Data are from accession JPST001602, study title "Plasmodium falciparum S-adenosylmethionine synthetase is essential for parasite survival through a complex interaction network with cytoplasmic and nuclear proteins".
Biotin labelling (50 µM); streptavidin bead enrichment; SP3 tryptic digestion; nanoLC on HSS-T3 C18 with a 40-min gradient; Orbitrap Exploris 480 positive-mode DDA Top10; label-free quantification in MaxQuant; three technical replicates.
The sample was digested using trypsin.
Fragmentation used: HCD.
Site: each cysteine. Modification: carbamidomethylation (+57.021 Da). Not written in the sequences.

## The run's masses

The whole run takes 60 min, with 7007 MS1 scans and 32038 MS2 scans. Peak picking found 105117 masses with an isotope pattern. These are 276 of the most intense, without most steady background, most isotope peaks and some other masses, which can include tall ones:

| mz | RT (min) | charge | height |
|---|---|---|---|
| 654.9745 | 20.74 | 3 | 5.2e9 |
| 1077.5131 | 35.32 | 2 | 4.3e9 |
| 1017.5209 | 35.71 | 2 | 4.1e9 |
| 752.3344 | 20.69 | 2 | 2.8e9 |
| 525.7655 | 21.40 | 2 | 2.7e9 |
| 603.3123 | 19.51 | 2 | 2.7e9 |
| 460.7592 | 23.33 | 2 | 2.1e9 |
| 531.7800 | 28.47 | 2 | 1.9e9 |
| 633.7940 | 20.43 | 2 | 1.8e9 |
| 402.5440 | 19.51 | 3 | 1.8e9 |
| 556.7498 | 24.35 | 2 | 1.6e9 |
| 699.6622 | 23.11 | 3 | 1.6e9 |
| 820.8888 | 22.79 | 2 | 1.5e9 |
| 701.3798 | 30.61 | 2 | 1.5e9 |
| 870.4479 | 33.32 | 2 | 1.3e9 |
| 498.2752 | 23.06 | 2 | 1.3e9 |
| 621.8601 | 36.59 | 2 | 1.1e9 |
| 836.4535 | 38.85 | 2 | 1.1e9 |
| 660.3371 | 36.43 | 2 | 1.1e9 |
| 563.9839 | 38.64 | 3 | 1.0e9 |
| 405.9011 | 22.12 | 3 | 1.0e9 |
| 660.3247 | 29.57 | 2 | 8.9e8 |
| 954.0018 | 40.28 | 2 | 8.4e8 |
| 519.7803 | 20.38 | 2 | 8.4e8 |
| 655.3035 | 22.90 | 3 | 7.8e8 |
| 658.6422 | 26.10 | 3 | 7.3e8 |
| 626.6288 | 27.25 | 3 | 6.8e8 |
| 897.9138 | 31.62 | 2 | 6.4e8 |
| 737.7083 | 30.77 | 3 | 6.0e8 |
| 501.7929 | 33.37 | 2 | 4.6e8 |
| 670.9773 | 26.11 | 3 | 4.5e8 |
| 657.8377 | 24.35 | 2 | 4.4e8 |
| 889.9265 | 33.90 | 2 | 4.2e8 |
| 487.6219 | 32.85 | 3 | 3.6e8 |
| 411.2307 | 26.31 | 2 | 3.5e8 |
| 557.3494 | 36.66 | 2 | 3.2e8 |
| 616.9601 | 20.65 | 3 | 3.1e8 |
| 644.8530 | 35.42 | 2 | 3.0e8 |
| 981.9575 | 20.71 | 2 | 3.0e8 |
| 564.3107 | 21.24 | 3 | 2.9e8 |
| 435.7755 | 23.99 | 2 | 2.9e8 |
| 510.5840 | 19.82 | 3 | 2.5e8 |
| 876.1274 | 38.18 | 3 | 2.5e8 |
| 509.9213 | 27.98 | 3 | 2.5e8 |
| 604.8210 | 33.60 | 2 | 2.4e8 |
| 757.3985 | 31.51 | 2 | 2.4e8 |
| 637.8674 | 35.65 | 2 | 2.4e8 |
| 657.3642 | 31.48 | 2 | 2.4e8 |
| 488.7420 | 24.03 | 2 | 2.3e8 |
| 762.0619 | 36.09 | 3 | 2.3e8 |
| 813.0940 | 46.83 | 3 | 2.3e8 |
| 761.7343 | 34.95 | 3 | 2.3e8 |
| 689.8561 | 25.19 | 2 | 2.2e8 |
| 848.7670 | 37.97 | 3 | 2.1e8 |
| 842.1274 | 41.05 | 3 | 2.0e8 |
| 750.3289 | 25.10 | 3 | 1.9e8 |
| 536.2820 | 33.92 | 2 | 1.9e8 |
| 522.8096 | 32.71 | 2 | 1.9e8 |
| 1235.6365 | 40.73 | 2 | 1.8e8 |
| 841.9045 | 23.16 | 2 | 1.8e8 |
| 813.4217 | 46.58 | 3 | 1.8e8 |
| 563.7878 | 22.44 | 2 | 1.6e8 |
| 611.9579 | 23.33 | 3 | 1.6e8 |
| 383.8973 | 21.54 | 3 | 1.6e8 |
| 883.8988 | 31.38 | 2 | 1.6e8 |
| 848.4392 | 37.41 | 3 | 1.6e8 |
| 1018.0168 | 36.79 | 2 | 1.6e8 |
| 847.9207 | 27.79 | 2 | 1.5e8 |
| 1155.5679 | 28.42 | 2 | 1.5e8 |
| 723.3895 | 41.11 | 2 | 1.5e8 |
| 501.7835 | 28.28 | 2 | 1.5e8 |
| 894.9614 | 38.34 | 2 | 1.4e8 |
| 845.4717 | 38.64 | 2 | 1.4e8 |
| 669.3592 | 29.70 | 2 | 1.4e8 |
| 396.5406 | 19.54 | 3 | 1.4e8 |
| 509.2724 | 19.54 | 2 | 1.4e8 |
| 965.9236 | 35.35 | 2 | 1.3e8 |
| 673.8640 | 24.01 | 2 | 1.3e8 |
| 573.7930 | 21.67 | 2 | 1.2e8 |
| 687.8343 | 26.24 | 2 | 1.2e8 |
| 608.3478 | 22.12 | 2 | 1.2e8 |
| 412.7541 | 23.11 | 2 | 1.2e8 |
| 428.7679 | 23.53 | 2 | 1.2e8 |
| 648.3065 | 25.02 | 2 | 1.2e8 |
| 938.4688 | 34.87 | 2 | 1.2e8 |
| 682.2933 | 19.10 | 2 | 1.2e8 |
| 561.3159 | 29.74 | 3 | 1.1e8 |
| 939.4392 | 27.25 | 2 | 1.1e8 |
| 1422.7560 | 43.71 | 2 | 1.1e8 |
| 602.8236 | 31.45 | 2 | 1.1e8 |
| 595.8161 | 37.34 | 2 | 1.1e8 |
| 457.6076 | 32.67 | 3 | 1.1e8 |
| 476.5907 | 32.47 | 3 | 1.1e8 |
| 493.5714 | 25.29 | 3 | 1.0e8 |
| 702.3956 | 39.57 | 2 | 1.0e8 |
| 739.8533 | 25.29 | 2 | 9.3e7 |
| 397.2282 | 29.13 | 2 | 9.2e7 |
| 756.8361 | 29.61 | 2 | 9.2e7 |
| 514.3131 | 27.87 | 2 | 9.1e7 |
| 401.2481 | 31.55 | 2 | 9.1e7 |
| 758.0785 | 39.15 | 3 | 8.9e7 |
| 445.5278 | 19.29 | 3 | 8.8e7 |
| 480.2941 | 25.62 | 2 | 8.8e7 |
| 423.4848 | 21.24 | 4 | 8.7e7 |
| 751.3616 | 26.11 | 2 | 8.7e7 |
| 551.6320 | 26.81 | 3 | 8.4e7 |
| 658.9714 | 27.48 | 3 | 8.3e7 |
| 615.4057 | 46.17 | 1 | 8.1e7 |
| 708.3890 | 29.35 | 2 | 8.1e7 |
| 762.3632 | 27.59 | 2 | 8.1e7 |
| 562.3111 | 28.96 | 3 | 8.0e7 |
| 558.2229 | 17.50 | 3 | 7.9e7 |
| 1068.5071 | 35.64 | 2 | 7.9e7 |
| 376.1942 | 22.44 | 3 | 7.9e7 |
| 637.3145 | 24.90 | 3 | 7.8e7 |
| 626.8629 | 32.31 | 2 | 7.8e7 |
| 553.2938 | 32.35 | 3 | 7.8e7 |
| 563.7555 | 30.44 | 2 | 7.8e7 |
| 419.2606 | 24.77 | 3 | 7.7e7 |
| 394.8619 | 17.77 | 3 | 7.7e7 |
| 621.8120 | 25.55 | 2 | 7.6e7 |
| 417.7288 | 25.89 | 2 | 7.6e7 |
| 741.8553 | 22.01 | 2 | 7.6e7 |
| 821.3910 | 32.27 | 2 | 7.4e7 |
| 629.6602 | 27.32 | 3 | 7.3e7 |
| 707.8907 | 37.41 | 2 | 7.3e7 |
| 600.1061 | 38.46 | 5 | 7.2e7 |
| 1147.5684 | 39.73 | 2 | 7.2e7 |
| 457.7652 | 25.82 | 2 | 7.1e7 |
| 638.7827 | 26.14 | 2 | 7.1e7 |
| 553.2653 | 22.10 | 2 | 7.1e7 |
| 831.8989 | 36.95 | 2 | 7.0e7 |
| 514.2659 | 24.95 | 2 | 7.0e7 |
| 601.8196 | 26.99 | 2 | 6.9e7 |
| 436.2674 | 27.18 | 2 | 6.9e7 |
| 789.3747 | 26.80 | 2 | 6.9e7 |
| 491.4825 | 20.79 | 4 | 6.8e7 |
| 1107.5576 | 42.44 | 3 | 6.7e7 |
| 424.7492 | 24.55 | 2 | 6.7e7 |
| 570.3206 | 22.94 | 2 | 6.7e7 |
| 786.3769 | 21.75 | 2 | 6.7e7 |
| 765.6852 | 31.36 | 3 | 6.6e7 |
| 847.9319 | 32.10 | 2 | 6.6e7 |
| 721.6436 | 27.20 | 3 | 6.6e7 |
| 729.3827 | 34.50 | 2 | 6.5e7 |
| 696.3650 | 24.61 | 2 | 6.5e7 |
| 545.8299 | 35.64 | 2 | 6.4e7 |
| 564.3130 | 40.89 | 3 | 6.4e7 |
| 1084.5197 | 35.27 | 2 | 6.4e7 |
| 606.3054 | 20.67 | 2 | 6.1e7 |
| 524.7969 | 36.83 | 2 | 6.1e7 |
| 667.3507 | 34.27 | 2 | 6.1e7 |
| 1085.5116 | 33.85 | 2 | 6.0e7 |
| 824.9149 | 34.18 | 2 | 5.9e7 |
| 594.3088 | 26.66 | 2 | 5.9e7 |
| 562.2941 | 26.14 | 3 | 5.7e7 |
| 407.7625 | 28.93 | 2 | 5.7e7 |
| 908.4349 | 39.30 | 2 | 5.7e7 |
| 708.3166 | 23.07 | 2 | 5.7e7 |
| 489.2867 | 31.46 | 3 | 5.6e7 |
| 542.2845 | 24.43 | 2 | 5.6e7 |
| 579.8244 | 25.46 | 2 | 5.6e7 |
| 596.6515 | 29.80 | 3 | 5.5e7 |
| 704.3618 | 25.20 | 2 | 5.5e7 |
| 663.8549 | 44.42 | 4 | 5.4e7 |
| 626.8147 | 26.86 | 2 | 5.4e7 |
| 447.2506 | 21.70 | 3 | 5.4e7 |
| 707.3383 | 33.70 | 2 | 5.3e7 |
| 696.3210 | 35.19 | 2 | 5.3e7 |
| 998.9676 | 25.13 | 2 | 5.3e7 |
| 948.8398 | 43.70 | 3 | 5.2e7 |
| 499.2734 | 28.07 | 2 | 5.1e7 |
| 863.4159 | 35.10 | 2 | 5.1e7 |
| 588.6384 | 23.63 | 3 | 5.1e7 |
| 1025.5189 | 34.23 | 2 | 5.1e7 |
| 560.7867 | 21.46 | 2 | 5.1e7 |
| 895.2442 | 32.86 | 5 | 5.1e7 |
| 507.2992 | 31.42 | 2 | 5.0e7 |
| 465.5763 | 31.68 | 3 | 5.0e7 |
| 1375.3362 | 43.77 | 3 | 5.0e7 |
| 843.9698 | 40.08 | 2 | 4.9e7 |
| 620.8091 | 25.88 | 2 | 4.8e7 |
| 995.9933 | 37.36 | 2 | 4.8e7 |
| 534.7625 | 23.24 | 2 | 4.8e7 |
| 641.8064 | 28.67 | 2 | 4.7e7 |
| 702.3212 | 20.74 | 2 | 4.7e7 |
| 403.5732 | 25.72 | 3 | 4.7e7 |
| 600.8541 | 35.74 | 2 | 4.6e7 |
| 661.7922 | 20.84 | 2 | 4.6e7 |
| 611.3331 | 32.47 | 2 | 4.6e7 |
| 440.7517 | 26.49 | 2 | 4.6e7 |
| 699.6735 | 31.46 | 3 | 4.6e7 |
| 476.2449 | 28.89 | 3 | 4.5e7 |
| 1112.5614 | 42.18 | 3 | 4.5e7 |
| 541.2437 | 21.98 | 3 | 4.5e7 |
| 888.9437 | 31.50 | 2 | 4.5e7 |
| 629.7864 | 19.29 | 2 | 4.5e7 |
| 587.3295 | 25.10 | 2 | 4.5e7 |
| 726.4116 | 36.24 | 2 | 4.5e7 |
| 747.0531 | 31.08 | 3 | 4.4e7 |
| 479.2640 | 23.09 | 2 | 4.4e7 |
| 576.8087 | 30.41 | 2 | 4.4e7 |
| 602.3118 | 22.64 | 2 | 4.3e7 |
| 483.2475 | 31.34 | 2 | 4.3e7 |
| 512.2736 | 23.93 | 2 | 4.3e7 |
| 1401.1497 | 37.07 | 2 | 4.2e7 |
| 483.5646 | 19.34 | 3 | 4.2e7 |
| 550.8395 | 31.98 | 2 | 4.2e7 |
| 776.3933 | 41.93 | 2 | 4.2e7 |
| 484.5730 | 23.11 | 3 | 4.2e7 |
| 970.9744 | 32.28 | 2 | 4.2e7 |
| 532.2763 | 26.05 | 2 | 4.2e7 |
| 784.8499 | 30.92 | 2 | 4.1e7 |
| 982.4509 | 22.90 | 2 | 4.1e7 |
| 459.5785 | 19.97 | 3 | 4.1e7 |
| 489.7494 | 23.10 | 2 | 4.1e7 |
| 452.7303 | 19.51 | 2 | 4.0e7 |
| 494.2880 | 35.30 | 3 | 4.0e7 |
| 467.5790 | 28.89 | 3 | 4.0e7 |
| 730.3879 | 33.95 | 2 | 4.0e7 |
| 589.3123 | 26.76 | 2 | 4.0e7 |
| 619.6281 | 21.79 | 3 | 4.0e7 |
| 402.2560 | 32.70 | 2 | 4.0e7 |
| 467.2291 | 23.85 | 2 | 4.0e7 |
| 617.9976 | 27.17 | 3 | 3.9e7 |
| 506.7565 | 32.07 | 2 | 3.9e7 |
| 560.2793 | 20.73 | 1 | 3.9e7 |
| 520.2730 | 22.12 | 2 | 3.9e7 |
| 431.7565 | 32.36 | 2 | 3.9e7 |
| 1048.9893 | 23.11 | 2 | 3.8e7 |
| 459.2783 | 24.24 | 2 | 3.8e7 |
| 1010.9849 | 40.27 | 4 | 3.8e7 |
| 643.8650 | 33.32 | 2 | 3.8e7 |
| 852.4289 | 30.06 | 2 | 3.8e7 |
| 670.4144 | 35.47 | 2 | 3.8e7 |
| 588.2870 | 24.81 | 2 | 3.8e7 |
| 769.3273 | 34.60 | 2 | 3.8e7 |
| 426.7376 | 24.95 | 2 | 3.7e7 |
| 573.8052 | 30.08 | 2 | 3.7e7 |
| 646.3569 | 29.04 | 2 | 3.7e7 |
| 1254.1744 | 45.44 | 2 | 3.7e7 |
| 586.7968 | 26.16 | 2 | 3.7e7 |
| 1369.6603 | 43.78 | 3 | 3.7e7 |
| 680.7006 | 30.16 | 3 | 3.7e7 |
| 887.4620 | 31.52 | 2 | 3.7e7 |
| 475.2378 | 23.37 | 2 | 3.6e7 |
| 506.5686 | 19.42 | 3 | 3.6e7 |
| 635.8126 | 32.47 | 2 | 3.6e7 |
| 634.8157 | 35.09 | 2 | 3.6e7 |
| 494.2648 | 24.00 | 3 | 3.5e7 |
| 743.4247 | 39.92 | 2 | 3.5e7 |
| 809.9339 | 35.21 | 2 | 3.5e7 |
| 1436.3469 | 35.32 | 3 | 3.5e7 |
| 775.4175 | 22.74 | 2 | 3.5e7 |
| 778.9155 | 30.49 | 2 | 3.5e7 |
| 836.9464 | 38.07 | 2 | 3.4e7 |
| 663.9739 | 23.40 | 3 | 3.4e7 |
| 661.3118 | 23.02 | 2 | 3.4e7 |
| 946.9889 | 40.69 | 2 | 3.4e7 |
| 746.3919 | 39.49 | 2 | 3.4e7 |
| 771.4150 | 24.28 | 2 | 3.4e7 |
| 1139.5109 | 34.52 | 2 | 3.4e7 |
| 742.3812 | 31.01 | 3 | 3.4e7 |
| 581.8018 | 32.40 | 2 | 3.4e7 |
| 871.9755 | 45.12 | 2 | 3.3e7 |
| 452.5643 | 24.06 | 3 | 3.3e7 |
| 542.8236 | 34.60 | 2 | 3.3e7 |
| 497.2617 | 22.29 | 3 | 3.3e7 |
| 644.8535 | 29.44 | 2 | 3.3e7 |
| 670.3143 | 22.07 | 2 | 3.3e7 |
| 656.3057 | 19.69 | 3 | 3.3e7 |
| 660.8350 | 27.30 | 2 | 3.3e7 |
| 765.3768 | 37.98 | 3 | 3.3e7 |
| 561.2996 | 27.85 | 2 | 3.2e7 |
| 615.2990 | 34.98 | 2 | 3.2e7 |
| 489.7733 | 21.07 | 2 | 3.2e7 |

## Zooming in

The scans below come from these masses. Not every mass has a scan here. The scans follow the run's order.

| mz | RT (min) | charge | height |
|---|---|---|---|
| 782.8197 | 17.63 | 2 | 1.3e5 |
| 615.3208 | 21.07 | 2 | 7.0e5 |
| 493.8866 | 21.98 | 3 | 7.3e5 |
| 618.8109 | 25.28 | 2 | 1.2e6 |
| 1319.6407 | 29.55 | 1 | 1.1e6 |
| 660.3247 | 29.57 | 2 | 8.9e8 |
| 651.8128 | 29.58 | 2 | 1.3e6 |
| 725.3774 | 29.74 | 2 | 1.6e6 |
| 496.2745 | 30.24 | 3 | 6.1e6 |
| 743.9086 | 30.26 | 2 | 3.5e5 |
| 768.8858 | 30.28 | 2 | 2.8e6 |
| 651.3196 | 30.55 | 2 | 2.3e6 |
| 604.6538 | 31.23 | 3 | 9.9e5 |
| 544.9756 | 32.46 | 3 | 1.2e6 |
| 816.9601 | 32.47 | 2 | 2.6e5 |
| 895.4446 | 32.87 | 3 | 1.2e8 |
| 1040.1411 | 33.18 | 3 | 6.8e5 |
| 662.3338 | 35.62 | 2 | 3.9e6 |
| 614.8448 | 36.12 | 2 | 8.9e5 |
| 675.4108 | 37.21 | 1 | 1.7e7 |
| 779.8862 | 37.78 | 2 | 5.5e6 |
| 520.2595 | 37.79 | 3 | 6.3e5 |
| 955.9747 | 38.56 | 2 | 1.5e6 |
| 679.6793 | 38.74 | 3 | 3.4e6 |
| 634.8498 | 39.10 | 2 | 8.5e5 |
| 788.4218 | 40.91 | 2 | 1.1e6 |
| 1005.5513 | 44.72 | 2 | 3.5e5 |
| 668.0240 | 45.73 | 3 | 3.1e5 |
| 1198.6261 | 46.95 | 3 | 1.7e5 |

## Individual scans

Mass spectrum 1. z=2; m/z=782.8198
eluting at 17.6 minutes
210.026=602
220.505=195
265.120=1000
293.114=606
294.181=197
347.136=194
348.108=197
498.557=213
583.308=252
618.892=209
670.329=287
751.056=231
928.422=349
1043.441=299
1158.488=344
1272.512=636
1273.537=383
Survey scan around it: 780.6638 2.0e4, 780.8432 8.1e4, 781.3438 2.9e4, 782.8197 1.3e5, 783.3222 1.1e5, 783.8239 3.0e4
Peak annotations: 294.181 y2; 583.308 y5; 670.329 y6; 928.422 y8; 1043.441 y9; 1158.488 y10; 1272.512 y11; 293.114 b2; 265.120 a2
Best hit: YENDDEESTTSFK
Match confidence: 0.99
Could also be: none

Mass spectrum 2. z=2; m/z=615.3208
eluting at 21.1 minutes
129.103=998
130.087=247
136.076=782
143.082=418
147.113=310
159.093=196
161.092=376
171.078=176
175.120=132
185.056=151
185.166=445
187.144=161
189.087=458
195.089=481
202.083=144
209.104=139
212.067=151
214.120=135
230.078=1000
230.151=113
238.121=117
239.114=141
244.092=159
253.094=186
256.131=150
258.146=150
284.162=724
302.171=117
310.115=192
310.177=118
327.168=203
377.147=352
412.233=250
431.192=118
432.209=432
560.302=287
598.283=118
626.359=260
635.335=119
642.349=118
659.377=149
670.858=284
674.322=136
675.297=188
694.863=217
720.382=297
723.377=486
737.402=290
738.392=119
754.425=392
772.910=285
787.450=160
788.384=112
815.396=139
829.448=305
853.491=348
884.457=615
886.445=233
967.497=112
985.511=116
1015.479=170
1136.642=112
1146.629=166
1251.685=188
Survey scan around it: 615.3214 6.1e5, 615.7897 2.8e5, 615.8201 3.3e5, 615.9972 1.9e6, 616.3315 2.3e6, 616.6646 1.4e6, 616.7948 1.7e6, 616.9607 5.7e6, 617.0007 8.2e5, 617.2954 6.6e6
Peak annotations: 147.113 y1; 412.233 y3; 626.359 y5; 754.425 y6; 853.491 y7; 230.078 b2; 377.147 b3; 129.103 y1-H2O; 130.087 y1-NH3; 258.146 y2-NH3; 737.402 y6-NH3; 212.067 b2-H2O; 202.083 a2
Best hit: DNFVQTLHQK
Match confidence: 0.99
Could also be: none

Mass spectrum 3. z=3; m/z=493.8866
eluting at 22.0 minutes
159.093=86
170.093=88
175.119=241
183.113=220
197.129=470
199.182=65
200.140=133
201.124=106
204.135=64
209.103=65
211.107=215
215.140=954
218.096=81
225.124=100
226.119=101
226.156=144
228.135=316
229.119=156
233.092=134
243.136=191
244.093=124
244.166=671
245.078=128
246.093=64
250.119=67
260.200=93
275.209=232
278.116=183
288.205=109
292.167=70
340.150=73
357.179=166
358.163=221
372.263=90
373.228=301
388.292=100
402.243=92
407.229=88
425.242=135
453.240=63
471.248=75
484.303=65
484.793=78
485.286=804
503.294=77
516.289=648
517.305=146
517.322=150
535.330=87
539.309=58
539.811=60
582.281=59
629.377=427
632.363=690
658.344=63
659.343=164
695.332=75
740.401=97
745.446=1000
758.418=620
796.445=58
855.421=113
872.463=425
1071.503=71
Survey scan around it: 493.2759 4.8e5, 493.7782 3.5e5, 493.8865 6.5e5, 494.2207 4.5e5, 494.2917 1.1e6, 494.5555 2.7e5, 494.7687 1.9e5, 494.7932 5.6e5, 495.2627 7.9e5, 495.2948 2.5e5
Peak annotations: 244.166 y2; 372.263 y3; 535.330 y4; 796.445 y6; 1071.503 y8; 278.116 b2; 226.156 y2-H2O; 250.119 a2
Best hit: YNMDCNFYKPK
Match confidence: 0.90
Could also be: none
Probably co-isolated: LNELNNLR/2 at m/z 493.28, with 175.119 y1; 228.135 b2; 288.205 y2; 357.179 b3; 629.377 y5; 758.418 y6; 872.463 y7

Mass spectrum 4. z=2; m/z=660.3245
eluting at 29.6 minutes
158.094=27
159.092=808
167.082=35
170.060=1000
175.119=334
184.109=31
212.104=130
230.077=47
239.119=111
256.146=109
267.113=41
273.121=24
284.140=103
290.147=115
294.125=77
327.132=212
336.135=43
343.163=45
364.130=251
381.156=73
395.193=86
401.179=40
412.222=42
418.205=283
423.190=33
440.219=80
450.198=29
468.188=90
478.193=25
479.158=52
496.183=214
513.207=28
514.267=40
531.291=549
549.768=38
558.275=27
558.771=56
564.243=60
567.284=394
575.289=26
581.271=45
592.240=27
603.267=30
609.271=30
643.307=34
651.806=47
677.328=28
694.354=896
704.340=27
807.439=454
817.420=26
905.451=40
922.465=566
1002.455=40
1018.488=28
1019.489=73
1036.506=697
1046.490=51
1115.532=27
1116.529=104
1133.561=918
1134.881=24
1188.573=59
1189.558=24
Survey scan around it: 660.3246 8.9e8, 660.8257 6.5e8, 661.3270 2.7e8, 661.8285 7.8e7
Peak annotations: 175.119 y1; 290.147 y2; 418.205 y3; 531.291 y4; 694.354 y5; 807.439 y6; 922.465 y7; 1036.506 y8; 1133.561 y9; 567.284 y9^2+; 284.140 b2; 513.207 b4; 158.094 y1-NH3; 273.121 y2-NH3; 401.179 y3-NH3; 514.267 y4-NH3; 677.328 y5-NH3; 1019.489 y8-NH3; 1116.529 y9-NH3; 558.275 y9-H2O^2+; 558.771 y9-NH3^2+; 381.156 b3-NH3; 496.183 b4-NH3; 609.271 b5-NH3; 256.146 a2; 651.806 parent-NH3^2+; 184.109 internal PN-CO; 212.104 internal PN; 230.077 internal ND; 327.132 internal PND; 343.163 internal NDL; 159.092 imm W
Best hit: WPNDLYLQDR
Match confidence: 0.99
Could also be: none

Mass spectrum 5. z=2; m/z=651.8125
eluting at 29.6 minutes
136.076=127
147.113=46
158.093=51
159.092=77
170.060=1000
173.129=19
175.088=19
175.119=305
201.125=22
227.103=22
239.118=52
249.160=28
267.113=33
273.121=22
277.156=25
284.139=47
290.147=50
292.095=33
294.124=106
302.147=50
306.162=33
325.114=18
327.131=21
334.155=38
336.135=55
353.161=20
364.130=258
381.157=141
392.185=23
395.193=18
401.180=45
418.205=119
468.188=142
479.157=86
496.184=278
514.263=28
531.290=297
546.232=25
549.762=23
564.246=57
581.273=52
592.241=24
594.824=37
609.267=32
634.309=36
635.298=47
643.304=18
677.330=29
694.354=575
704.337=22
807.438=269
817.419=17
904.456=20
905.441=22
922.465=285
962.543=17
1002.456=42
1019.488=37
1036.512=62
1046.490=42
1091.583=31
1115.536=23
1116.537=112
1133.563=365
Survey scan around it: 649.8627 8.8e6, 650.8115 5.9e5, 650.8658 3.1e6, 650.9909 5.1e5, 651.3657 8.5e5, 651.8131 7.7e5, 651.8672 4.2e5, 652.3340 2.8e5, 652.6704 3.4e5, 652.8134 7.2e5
Peak annotations: none made
Best hit: none found

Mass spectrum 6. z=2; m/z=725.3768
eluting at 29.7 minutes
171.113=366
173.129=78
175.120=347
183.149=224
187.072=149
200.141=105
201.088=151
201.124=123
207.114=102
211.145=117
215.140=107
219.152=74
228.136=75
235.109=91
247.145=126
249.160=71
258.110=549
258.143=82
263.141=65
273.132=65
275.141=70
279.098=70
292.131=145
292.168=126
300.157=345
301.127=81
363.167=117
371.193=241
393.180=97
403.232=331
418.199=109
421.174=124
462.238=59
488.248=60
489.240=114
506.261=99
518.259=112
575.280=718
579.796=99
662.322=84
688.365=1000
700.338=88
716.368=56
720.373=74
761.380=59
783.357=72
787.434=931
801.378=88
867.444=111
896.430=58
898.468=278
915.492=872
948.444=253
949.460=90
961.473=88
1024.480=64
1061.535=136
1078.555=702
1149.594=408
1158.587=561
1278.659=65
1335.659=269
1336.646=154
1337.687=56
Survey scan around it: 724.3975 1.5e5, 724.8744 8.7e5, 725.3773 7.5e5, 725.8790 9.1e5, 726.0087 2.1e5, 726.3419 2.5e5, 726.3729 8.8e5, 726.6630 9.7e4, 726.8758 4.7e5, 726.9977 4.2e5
Peak annotations: 700.338 y5; 801.378 y6; 948.444 y7; 1061.535 y8; 1158.587 y9; 579.796 y9^2+; 292.168 b2; 506.261 b8^2+; 258.143 y2-H2O; 783.357 y6-H2O; 275.141 b2-NH3; 716.368 parent-H2O^2+
Best hit: YKPLFTNFYEK
Match confidence: 0.90
Could also be: none
Probably co-isolated: IGEAYQVLGDVER/2 at m/z 724.87, with 171.113 b2; 175.120 y1; 300.157 b3; 371.193 b4; 403.232 y3; 518.259 y4; 575.280 y5; 688.365 y6; 761.380 b7; 787.434 y7; 915.492 y8; 1078.555 y9; 1149.594 y10; 1335.659 y12

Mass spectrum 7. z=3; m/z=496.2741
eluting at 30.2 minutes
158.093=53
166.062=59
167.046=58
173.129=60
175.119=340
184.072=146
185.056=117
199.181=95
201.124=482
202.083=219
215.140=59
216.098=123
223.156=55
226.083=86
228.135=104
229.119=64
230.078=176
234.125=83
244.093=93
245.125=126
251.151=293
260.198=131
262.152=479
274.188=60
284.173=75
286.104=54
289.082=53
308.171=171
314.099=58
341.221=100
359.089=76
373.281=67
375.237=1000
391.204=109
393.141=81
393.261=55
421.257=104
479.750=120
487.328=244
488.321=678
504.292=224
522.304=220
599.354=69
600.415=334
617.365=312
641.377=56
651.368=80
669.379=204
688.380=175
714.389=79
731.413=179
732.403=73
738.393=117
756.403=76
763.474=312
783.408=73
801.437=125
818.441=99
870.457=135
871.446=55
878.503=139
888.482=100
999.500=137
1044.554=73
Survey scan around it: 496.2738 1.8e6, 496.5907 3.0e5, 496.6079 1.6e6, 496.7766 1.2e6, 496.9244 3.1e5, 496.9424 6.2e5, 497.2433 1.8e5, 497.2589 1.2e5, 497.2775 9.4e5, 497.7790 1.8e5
Peak annotations: 175.119 y1; 262.152 y2; 375.237 y3; 488.321 y4; 617.365 y5; 731.413 y6; 818.441 y7; 251.151 b2; 308.171 b3; 421.257 b4; 522.304 b5; 669.379 b6; 756.403 b7; 870.457 b8; 999.500 b9; 158.093 y1-NH3; 245.125 y2-NH3; 599.354 y5-H2O; 504.292 b5-H2O; 651.368 b6-H2O; 738.393 b7-H2O; 223.156 a2; 393.261 a4; 641.377 a6; 173.129 internal IS-CO; 184.072 internal SN-H2O; 201.124 internal IS; 202.083 internal SN; 215.140 internal LT; 216.098 internal NE-CO; 226.083 internal NE-H2O; 244.093 internal NE
Best hit: LHGLTFSNELISR
Match confidence: 0.99
Could also be: none

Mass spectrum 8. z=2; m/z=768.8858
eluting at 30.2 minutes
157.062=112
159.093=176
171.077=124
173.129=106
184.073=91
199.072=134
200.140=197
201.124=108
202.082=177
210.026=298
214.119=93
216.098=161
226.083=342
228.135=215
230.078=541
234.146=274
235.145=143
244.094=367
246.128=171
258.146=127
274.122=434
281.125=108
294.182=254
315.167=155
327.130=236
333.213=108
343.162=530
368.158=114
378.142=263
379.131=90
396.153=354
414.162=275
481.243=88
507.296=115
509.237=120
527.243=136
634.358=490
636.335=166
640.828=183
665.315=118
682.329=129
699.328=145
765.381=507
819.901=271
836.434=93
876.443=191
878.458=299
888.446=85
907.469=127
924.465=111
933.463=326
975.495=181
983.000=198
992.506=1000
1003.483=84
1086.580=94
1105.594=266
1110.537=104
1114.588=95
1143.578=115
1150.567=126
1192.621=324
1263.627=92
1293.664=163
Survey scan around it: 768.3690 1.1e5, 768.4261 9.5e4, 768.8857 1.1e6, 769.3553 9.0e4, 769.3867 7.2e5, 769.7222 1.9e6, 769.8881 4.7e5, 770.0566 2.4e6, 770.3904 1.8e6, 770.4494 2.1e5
Peak annotations: 294.182 y2; 507.296 y4; 636.335 y5; 765.381 y6; 878.458 y7; 992.506 y8; 1105.594 y9; 1192.621 y10; 1293.664 y11; 244.094 b2; 975.495 y8-NH3; 226.083 b2-H2O; 327.130 b3-H2O; 414.162 b4-H2O; 527.243 b5-H2O; 216.098 a2; 315.167 internal SIN; 343.162 internal ENV
Best hit: ENTSINIEENVFK
Match confidence: 0.99
Could also be: none

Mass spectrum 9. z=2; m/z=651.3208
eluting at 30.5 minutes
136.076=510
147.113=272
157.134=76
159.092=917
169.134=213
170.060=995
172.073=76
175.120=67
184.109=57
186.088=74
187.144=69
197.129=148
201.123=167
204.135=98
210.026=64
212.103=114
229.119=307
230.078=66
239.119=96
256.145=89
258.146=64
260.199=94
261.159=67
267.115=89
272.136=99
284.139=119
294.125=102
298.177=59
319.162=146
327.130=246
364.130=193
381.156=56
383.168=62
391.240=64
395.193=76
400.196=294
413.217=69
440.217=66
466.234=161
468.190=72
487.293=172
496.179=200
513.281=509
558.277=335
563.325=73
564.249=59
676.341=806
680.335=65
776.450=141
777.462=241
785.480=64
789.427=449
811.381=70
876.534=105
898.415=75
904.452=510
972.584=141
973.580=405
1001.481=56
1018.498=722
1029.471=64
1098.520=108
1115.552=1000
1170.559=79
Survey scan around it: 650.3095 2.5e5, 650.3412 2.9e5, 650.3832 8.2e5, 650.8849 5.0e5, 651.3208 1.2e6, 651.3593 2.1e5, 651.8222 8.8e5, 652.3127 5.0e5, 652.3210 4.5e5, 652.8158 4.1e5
Against scan 4, the neutral mass is about 18.01 Da lighter. Recurring here: that scan's b2 and y1. Shifted by that mass: scan 4's y2 to 272.136, y3 to 400.196, y4 to 513.281, y5 to 676.341, y6 to 789.427.
Peak annotations: 175.120 y1; 272.136 y2; 400.196 y3; 513.281 y4; 676.341 y5; 789.427 y6; 904.452 y7; 1018.498 y8; 1115.552 y9; 558.277 y9^2+; 284.139 b2; 383.168 y3-NH3; 1001.481 y8-NH3; 1098.520 y9-NH3; 381.156 b3-NH3; 496.179 b4-NH3; 256.145 a2; 184.109 internal PN-CO; 201.123 internal DL-CO; 212.103 internal PN; 229.119 internal DL; 230.078 internal ND; 327.130 internal PND; 440.217 internal PNDL; 136.076 imm Y; 159.092 imm W
Best hit: WPNDLYLQD[Dehydrated]R
Match confidence: 0.90
Could also be: none

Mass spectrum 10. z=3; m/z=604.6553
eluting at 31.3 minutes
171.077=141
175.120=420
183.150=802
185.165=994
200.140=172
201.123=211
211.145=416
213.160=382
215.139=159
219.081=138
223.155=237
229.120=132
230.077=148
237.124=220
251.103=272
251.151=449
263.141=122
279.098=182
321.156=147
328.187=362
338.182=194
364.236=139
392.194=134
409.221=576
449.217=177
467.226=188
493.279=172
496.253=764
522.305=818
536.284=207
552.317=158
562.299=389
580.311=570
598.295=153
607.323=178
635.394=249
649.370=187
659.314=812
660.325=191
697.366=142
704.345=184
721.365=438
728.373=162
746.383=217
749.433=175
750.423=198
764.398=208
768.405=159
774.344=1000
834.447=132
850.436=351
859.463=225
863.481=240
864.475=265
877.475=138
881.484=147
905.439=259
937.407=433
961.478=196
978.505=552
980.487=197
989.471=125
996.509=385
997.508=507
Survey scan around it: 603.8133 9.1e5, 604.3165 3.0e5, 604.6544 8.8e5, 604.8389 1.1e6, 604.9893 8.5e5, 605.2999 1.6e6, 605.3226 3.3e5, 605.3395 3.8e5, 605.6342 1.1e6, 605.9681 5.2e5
Peak annotations: 175.120 y1; 409.221 y3; 522.305 y4; 635.394 y5; 749.433 y6; 863.481 y7; 978.505 y8; 251.151 b2; 364.236 b3; 493.279 b4; 607.323 b5; 721.365 b6; 834.447 b7; 392.194 y3-NH3; 961.478 y8-NH3; 704.345 b6-NH3; 223.155 a2
Best hit: HLLENNIDNNIIFSR
Match confidence: 0.99
Could also be: none
Probably co-isolated: ELSHLPSLYDYSAYR/3 at m/z 605.30, with 338.182 y2; 467.226 b4; 496.253 y4; 580.311 b5; 659.314 y5; 764.398 b7; 774.344 y6; 877.475 b8; 937.407 y7

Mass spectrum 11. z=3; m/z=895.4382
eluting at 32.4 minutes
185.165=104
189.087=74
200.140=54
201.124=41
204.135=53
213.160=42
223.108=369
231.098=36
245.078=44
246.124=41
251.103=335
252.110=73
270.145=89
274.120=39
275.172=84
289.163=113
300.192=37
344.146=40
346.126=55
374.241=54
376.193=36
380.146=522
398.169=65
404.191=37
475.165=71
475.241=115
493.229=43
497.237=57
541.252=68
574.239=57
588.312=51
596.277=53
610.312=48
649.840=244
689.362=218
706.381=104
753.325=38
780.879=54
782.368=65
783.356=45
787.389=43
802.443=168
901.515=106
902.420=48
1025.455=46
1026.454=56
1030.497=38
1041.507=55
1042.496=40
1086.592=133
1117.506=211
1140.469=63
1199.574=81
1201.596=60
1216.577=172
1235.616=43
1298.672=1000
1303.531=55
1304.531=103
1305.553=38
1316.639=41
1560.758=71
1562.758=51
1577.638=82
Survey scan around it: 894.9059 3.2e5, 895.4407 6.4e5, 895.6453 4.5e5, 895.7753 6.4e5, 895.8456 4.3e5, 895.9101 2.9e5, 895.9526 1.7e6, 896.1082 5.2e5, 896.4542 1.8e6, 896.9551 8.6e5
Peak annotations: 204.135 y2; 275.172 y3; 374.241 y4; 1041.507 y19^2+; 189.087 b2; 270.145 b3-H2O
Best hit: TSVTDVTQNNFHNYFGGSEIVVAGK
Match confidence: 0.60
Could also be: none

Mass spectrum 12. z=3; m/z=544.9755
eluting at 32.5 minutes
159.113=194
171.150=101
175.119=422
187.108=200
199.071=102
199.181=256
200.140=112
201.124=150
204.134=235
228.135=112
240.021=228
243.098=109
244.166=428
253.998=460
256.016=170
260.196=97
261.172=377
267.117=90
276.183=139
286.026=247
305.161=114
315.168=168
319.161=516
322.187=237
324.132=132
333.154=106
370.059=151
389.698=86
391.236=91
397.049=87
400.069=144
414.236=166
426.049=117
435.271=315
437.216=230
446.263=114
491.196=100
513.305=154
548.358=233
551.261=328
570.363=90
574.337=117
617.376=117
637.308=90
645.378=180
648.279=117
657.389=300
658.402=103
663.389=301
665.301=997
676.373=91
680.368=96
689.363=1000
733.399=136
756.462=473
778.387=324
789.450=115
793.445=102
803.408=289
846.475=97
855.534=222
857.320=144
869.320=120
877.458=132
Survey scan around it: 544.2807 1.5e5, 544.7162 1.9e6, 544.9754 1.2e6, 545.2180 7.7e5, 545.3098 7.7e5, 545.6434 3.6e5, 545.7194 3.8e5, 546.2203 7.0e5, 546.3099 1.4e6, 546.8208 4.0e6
Peak annotations: 244.166 y2; 570.363 y5; 657.389 y6; 756.462 y7; 855.534 y8; 324.132 b3; 437.216 b4; 551.261 b5; 665.301 b6; 333.154 b6^2+; 778.387 b7; 389.698 b7^2+; 877.458 b8; 648.279 b6-NH3; 637.308 a6; 315.168 internal SIN; 414.236 internal VSIN
Best hit: HADLNNLVVSINVPK
Match confidence: 0.99
Could also be: none

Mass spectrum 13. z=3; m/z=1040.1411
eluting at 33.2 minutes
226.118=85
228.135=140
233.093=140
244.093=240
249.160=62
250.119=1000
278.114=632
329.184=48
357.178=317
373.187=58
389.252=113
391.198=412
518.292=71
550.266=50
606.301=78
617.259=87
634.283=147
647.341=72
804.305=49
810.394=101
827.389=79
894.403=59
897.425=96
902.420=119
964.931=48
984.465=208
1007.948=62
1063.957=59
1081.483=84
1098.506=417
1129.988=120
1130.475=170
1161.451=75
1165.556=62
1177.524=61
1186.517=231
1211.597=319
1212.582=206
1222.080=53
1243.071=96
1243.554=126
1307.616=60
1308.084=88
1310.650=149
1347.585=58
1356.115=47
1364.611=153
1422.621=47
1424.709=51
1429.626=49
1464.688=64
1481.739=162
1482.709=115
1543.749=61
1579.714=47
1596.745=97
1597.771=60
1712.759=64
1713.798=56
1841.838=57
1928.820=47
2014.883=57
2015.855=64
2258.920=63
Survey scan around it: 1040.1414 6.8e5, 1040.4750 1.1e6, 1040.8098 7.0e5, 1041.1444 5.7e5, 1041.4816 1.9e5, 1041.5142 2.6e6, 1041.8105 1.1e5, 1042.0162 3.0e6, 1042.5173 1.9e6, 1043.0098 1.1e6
Peak annotations: 389.252 y3; 518.292 y4; 647.341 y5; 810.394 y6; 897.425 y7; 984.465 y8; 1098.506 y9; 1211.597 y10; 606.301 y10^2+; 1310.650 y11; 1424.709 y12; 1481.739 y13; 1596.745 y14; 2014.883 y18; 1007.948 y18^2+; 2258.920 y20; 1129.988 y20^2+; 1186.517 y21^2+; 1243.071 y22^2+; 1364.611 y24^2+; 278.114 b2; 391.198 b3; 634.283 b5; 1081.483 y9-NH3; 1464.688 y13-NH3; 1579.714 y14-NH3; 1063.957 y19-NH3^2+; 1177.524 y21-H2O^2+; 1356.115 y24-NH3^2+; 373.187 b3-H2O; 617.259 b5-NH3; 250.119 a2; 228.135 internal IN; 244.093 internal NE; 357.178 internal INE
Best hit: NYINEILDESSEDDGNVINSSYEENKK
Match confidence: 0.99
Could also be: none

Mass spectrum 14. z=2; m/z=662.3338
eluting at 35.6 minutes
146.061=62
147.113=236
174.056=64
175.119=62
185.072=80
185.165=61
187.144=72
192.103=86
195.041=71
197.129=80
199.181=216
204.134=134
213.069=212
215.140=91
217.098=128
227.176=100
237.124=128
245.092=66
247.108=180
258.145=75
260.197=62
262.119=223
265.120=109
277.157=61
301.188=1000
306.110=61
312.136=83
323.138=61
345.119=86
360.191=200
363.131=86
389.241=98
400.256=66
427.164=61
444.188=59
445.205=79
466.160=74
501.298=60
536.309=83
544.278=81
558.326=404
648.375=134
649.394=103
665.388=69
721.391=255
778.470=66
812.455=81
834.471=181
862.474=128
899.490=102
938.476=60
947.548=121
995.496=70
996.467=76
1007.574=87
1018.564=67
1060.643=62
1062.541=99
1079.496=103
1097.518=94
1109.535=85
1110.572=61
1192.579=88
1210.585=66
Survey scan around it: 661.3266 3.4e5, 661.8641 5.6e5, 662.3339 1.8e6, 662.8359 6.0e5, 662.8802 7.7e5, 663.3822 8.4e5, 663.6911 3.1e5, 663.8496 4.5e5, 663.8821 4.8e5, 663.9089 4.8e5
Peak annotations: 147.113 y1; 389.241 y3; 536.309 y4; 649.394 y5; 812.455 y6; 899.490 y7; 262.119 b2; 258.145 y2-H2O; 245.092 b2-NH3
Best hit: FNYSYLFIEK
Match confidence: 0.90
Could also be: none
Probably co-isolated: YTLLLYPSNLK/2 at m/z 662.88, with 260.197 y2; 265.120 b2; 558.326 y5; 721.391 y6; 834.471 y7; 1060.643 y9

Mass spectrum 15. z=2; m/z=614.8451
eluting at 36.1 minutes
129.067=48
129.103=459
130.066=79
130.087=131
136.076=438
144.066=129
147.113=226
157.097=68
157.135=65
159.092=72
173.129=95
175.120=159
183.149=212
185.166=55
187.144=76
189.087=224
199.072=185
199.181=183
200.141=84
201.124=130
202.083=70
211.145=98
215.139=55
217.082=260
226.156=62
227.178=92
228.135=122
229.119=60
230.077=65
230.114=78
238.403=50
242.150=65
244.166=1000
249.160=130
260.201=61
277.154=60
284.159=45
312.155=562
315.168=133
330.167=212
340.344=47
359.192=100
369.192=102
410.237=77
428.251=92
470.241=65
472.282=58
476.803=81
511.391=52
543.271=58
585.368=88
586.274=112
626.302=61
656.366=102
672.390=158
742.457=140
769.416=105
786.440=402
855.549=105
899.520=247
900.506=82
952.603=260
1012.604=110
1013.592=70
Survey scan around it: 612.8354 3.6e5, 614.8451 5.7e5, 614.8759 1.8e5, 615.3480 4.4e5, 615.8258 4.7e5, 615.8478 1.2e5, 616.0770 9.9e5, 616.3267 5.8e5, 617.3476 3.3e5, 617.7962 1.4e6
Peak annotations: 147.113 y1; 244.166 y2; 359.192 y3; 472.282 y4; 585.368 y5; 672.390 y6; 786.440 y7; 899.520 y8; 1012.604 y9; 217.082 b2; 330.167 b3; 129.103 y1-H2O; 130.087 y1-NH3; 226.156 y2-H2O; 769.416 y7-NH3; 199.072 b2-H2O; 312.155 b3-H2O; 626.302 b6-H2O; 189.087 a2; 173.129 internal SL-CO; 187.144 internal TL-CO; 199.181 internal LI-CO; 200.141 internal IN-CO; 201.124 internal SL; 202.083 internal NS; 215.139 internal TL; 227.178 internal LI; 228.135 internal IN; 229.119 internal ID; 315.168 internal INS; 428.251 internal LINS
Best hit: DTLINSLIDPK
Match confidence: 0.99
Could also be: none

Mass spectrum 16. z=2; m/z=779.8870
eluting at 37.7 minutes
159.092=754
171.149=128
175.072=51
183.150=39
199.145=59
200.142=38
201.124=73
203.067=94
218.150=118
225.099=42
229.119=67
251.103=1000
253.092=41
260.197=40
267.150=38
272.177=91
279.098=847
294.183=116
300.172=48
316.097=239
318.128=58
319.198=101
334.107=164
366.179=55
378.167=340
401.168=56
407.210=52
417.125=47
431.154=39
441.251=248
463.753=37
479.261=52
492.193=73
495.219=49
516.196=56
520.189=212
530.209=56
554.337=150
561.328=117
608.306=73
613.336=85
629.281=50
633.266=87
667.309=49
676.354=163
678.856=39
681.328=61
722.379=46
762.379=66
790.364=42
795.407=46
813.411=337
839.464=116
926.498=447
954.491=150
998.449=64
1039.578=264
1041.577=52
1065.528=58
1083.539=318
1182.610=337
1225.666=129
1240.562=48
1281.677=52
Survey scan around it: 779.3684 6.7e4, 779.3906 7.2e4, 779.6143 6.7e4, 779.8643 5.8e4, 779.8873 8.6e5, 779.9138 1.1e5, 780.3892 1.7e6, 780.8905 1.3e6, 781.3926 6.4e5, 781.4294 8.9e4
Peak annotations: 218.150 y2; 319.198 y3; 561.328 y5; 676.354 y6; 813.411 y7; 407.210 y7^2+; 926.498 y8; 463.753 y8^2+; 1039.578 y9; 1225.666 y10; 613.336 y10^2+; 678.856 y11^2+; 722.379 y12^2+; 203.067 b2; 334.107 b3; 520.189 b4; 633.266 b5; 998.449 b8; 1240.562 b10; 200.142 y2-H2O; 201.124 y2-NH3; 795.407 y7-H2O; 316.097 b3-H2O; 175.072 a2; 492.193 a4; 225.099 internal HD-CO; 229.119 internal DL; 253.092 internal HD; 272.177 internal WI-CO; 300.172 internal WI; 318.128 internal MW; 366.179 internal LHD; 479.261 internal ILHD; 495.219 internal HDLE; 159.092 imm W
Best hit: DSMWILHDLETAK
Match confidence: 0.99
Could also be: none

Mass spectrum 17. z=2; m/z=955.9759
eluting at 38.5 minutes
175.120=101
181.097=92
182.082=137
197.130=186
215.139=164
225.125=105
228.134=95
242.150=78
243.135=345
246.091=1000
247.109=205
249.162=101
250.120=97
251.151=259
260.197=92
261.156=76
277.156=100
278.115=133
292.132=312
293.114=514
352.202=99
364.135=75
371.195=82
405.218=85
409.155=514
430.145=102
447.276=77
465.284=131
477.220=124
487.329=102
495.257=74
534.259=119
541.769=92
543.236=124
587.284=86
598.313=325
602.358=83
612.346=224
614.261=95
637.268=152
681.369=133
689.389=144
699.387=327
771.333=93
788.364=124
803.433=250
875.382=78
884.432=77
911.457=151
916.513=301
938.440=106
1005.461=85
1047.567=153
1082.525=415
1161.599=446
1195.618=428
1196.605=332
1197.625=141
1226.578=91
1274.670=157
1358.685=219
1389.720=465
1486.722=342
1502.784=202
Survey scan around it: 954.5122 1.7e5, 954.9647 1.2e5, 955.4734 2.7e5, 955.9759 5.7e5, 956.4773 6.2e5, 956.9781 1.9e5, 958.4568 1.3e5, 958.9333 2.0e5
Peak annotations: 260.197 y2; 487.329 y4; 602.358 y5; 689.389 y6; 803.433 y7; 916.513 y8; 1047.567 y9; 1161.599 y10; 1274.670 y11; 1389.720 y12; 1502.784 y13; 246.091 b2; 409.155 b3; 637.268 b5
Best hit: MNYIDINMLNSDNIIK
Match confidence: 0.99
Could also be: none

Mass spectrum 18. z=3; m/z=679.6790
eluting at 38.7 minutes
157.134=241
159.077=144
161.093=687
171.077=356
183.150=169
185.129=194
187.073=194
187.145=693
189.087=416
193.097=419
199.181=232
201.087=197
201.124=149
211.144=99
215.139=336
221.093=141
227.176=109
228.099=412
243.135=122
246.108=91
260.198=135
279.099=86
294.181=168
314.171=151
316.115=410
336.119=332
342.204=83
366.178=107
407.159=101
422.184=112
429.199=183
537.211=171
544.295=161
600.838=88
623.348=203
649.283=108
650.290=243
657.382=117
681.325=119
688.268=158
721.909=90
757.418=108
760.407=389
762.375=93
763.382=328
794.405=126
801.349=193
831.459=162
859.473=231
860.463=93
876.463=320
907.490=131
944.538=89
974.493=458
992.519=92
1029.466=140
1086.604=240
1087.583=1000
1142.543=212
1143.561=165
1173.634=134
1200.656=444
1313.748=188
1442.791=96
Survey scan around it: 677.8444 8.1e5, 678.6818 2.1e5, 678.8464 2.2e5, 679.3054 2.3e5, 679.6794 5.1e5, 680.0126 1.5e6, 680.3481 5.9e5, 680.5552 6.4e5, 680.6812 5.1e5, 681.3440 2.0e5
Peak annotations: 294.181 y2; 623.348 y5; 760.407 y6; 859.473 y7; 974.493 y8; 1087.583 y9; 544.295 y9^2+; 1200.656 y10; 600.838 y10^2+; 1313.748 y11; 657.382 y11^2+; 1442.791 y12; 721.909 y12^2+; 757.418 y13^2+; 189.087 b2; 246.108 b3; 171.077 b2-H2O; 228.099 b3-H2O; 161.093 a2; 159.077 internal TG; 187.073 internal DA; 193.097 internal GY-CO; 199.181 internal LI-CO; 201.087 internal AE; 215.139 internal EL-CO; 221.093 internal GY; 227.176 internal LI; 243.135 internal EL; 279.099 internal YD; 314.171 internal AEL; 316.115 internal DAE; 336.119 internal GYD; 342.204 internal ILD; 407.159 internal GYDA; 429.199 internal DAEL
Best hit: STGYDAELILDVHSELFK
Match confidence: 0.99
Could also be: none

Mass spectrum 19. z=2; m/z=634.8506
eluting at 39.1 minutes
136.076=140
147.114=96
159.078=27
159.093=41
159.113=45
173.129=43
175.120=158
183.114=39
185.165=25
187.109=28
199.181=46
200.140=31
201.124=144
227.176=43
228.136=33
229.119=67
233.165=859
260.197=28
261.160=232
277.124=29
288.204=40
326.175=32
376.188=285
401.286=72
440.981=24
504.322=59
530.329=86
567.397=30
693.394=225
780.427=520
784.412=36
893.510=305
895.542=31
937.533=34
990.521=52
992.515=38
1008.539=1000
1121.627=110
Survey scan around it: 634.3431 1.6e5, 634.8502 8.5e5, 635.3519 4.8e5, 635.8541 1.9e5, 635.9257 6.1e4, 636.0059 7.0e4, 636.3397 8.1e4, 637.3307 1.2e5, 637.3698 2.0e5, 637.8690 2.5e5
Peak annotations: 175.120 y1; 288.204 y2; 401.286 y3; 530.329 y4; 693.394 y5; 780.427 y6; 893.510 y7; 1008.539 y8; 1121.627 y9; 261.160 b2; 376.188 b3; 990.521 y8-H2O; 233.165 a2; 173.129 internal LS-CO; 183.114 internal LS-H2O; 199.181 internal IL-CO; 201.124 internal LS; 227.176 internal IL; 229.119 internal LD; 136.076 imm Y
Best hit: FLDLSYEILR
Match confidence: 0.99
Could also be: none

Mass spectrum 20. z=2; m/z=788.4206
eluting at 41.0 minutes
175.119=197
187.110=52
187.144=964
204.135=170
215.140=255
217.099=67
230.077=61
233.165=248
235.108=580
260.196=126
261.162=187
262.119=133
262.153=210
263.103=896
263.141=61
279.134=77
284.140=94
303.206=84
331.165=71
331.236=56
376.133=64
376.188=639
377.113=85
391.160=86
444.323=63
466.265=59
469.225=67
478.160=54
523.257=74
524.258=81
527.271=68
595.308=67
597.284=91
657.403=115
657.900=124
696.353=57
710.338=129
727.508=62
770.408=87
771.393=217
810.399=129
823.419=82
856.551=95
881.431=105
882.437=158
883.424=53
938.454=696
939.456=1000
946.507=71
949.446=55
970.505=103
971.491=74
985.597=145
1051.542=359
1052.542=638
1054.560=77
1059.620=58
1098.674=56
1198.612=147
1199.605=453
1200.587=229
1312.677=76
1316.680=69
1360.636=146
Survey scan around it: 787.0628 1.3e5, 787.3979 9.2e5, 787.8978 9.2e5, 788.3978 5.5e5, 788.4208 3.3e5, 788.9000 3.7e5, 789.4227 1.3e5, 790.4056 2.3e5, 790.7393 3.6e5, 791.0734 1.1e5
Peak annotations: 260.196 y2; 331.236 y3; 444.323 y4; 727.508 y7; 856.551 y8; 985.597 y9; 1098.674 y10; 230.077 b2; 377.113 b3; 478.160 b4
Best hit: NDM[Oxidation]TLEEGLLLALK
Match confidence: 0.90
Could also be: none
Probably co-isolated: DFLFLGANVQYMR/2 at m/z 787.40, with 175.119 y1; 263.103 b2; 376.188 b3; 469.225 y3; 523.257 b4; 597.284 y4; 696.353 y5; 810.399 y6; 881.431 y7; 938.454 y8; 1051.542 y9; 1198.612 y10

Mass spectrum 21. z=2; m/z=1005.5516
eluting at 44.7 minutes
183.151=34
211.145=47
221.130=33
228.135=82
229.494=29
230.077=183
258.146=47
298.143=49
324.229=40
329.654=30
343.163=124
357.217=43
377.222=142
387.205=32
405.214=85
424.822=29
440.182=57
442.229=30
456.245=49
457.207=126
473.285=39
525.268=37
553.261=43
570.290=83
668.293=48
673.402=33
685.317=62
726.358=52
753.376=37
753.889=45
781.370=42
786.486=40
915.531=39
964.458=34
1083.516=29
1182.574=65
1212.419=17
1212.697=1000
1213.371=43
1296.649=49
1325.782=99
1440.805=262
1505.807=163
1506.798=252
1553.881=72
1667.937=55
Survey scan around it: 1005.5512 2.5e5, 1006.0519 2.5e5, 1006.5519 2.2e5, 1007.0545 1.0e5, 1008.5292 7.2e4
Peak annotations: 473.285 y4; 673.402 y6; 786.486 y7; 915.531 y8; 1212.697 y11; 1325.782 y12; 1440.805 y13; 1667.937 y15; 230.077 b2; 343.163 b3; 457.207 b4; 570.290 b5; 685.317 b6; 440.182 b4-NH3; 553.261 b5-NH3; 668.293 b6-NH3; 781.370 b7-NH3; 183.151 internal IP-CO; 211.145 internal IP; 228.135 internal NL; 456.245 internal LNID
Best hit: DNLNIDIPSLELSIANIR
Match confidence: 0.99
Could also be: none

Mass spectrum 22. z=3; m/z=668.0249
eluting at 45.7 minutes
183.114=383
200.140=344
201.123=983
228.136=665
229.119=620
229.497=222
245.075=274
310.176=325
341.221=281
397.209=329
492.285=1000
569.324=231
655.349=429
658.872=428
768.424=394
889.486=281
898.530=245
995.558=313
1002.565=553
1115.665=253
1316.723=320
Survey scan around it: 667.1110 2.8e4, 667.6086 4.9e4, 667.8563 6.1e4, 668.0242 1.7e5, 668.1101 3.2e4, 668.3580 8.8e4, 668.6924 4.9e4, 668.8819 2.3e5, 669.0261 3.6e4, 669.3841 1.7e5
Peak annotations: 310.176 y2; 397.209 y3; 889.486 y7; 1002.565 y8; 1115.665 y9; 1316.723 y11; 658.872 y11^2+; 228.136 b2; 492.285 y4-H2O; 200.140 a2; 183.114 internal SI-H2O; 201.123 internal SI
Best hit: LNDETLNSILEHLISYK
Match confidence: 0.90
Could also be: none

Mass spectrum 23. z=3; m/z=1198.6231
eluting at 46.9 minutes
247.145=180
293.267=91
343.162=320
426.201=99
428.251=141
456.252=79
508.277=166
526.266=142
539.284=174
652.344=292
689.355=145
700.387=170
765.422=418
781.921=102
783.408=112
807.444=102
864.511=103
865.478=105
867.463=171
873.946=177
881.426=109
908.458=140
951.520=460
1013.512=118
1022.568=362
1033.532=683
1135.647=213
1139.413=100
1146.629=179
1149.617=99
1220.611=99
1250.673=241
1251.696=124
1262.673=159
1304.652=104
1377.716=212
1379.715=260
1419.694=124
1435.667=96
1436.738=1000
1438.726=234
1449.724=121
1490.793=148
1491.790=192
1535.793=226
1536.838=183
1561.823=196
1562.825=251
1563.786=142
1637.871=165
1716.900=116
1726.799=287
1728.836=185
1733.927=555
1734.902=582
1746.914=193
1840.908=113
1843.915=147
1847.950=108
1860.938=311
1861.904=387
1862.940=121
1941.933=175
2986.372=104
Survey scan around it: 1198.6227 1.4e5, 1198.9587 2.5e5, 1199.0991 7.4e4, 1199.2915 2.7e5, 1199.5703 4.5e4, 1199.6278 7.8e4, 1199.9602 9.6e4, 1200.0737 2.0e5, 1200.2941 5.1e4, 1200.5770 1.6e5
Peak annotations: 652.344 y5; 765.422 y6; 864.511 y7; 951.520 y8; 1022.568 y9; 1135.647 y10; 1250.673 y11; 1379.715 y12; 1436.738 y13; 1535.793 y14; 1733.927 y16; 867.463 y16^2+; 1847.950 y17; 456.252 b4; 1262.673 b11; 1377.716 b12; 689.355 b12^2+; 1490.793 b13; 1561.823 b14; 1746.914 b16; 873.946 b16^2+; 1860.938 b17; 1419.694 y13-NH3; 1716.900 y16-NH3; 1843.915 b17-NH3; 1563.786 b30-NH3^2+; 428.251 a4; 1491.790 b13 isotope; 1562.825 b14 isotope
Best hit: EVVQQISLHDIDLANANPTVGEDLASVLNSYLR
Match confidence: 0.98
Could also be: none

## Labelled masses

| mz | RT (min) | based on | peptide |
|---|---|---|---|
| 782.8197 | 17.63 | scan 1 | YENDDEESTTSFK |
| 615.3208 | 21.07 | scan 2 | DNFVQTLHQK |
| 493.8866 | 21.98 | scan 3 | YNMDCNFYKPK |
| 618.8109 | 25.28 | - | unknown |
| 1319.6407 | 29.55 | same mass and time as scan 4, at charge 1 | WPNDLYLQDR |
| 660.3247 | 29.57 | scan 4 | WPNDLYLQDR |
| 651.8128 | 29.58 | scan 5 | unknown |
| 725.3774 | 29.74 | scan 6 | YKPLFTNFYEK |
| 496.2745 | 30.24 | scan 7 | LHGLTFSNELISR |
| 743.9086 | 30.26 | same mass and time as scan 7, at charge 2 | LHGLTFSNELISR |
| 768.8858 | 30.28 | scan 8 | ENTSINIEENVFK |
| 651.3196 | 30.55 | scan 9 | WPNDLYLQD[Dehydrated]R |
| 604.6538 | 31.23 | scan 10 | HLLENNIDNNIIFSR |
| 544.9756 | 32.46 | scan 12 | HADLNNLVVSINVPK |
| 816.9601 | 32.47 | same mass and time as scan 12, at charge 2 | HADLNNLVVSINVPK |
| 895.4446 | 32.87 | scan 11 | TSVTDVTQNNFHNYFGGSEIVVAGK (uncertain) |
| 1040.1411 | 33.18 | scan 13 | NYINEILDESSEDDGNVINSSYEENKK |
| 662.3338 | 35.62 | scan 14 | FNYSYLFIEK |
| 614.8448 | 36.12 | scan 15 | DTLINSLIDPK |
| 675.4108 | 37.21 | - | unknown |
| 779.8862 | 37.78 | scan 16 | DSMWILHDLETAK |
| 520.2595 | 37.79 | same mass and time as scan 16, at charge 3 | DSMWILHDLETAK |
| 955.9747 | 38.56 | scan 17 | MNYIDINMLNSDNIIK |
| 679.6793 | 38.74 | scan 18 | STGYDAELILDVHSELFK |
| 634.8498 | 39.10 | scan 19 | FLDLSYEILR |
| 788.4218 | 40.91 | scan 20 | NDM[Oxidation]TLEEGLLLALK |
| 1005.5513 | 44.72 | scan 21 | DNLNIDIPSLELSIANIR |
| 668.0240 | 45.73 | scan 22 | LNDETLNSILEHLISYK |
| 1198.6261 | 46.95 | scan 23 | EVVQQISLHDIDLANANPTVGEDLASVLNSYLR |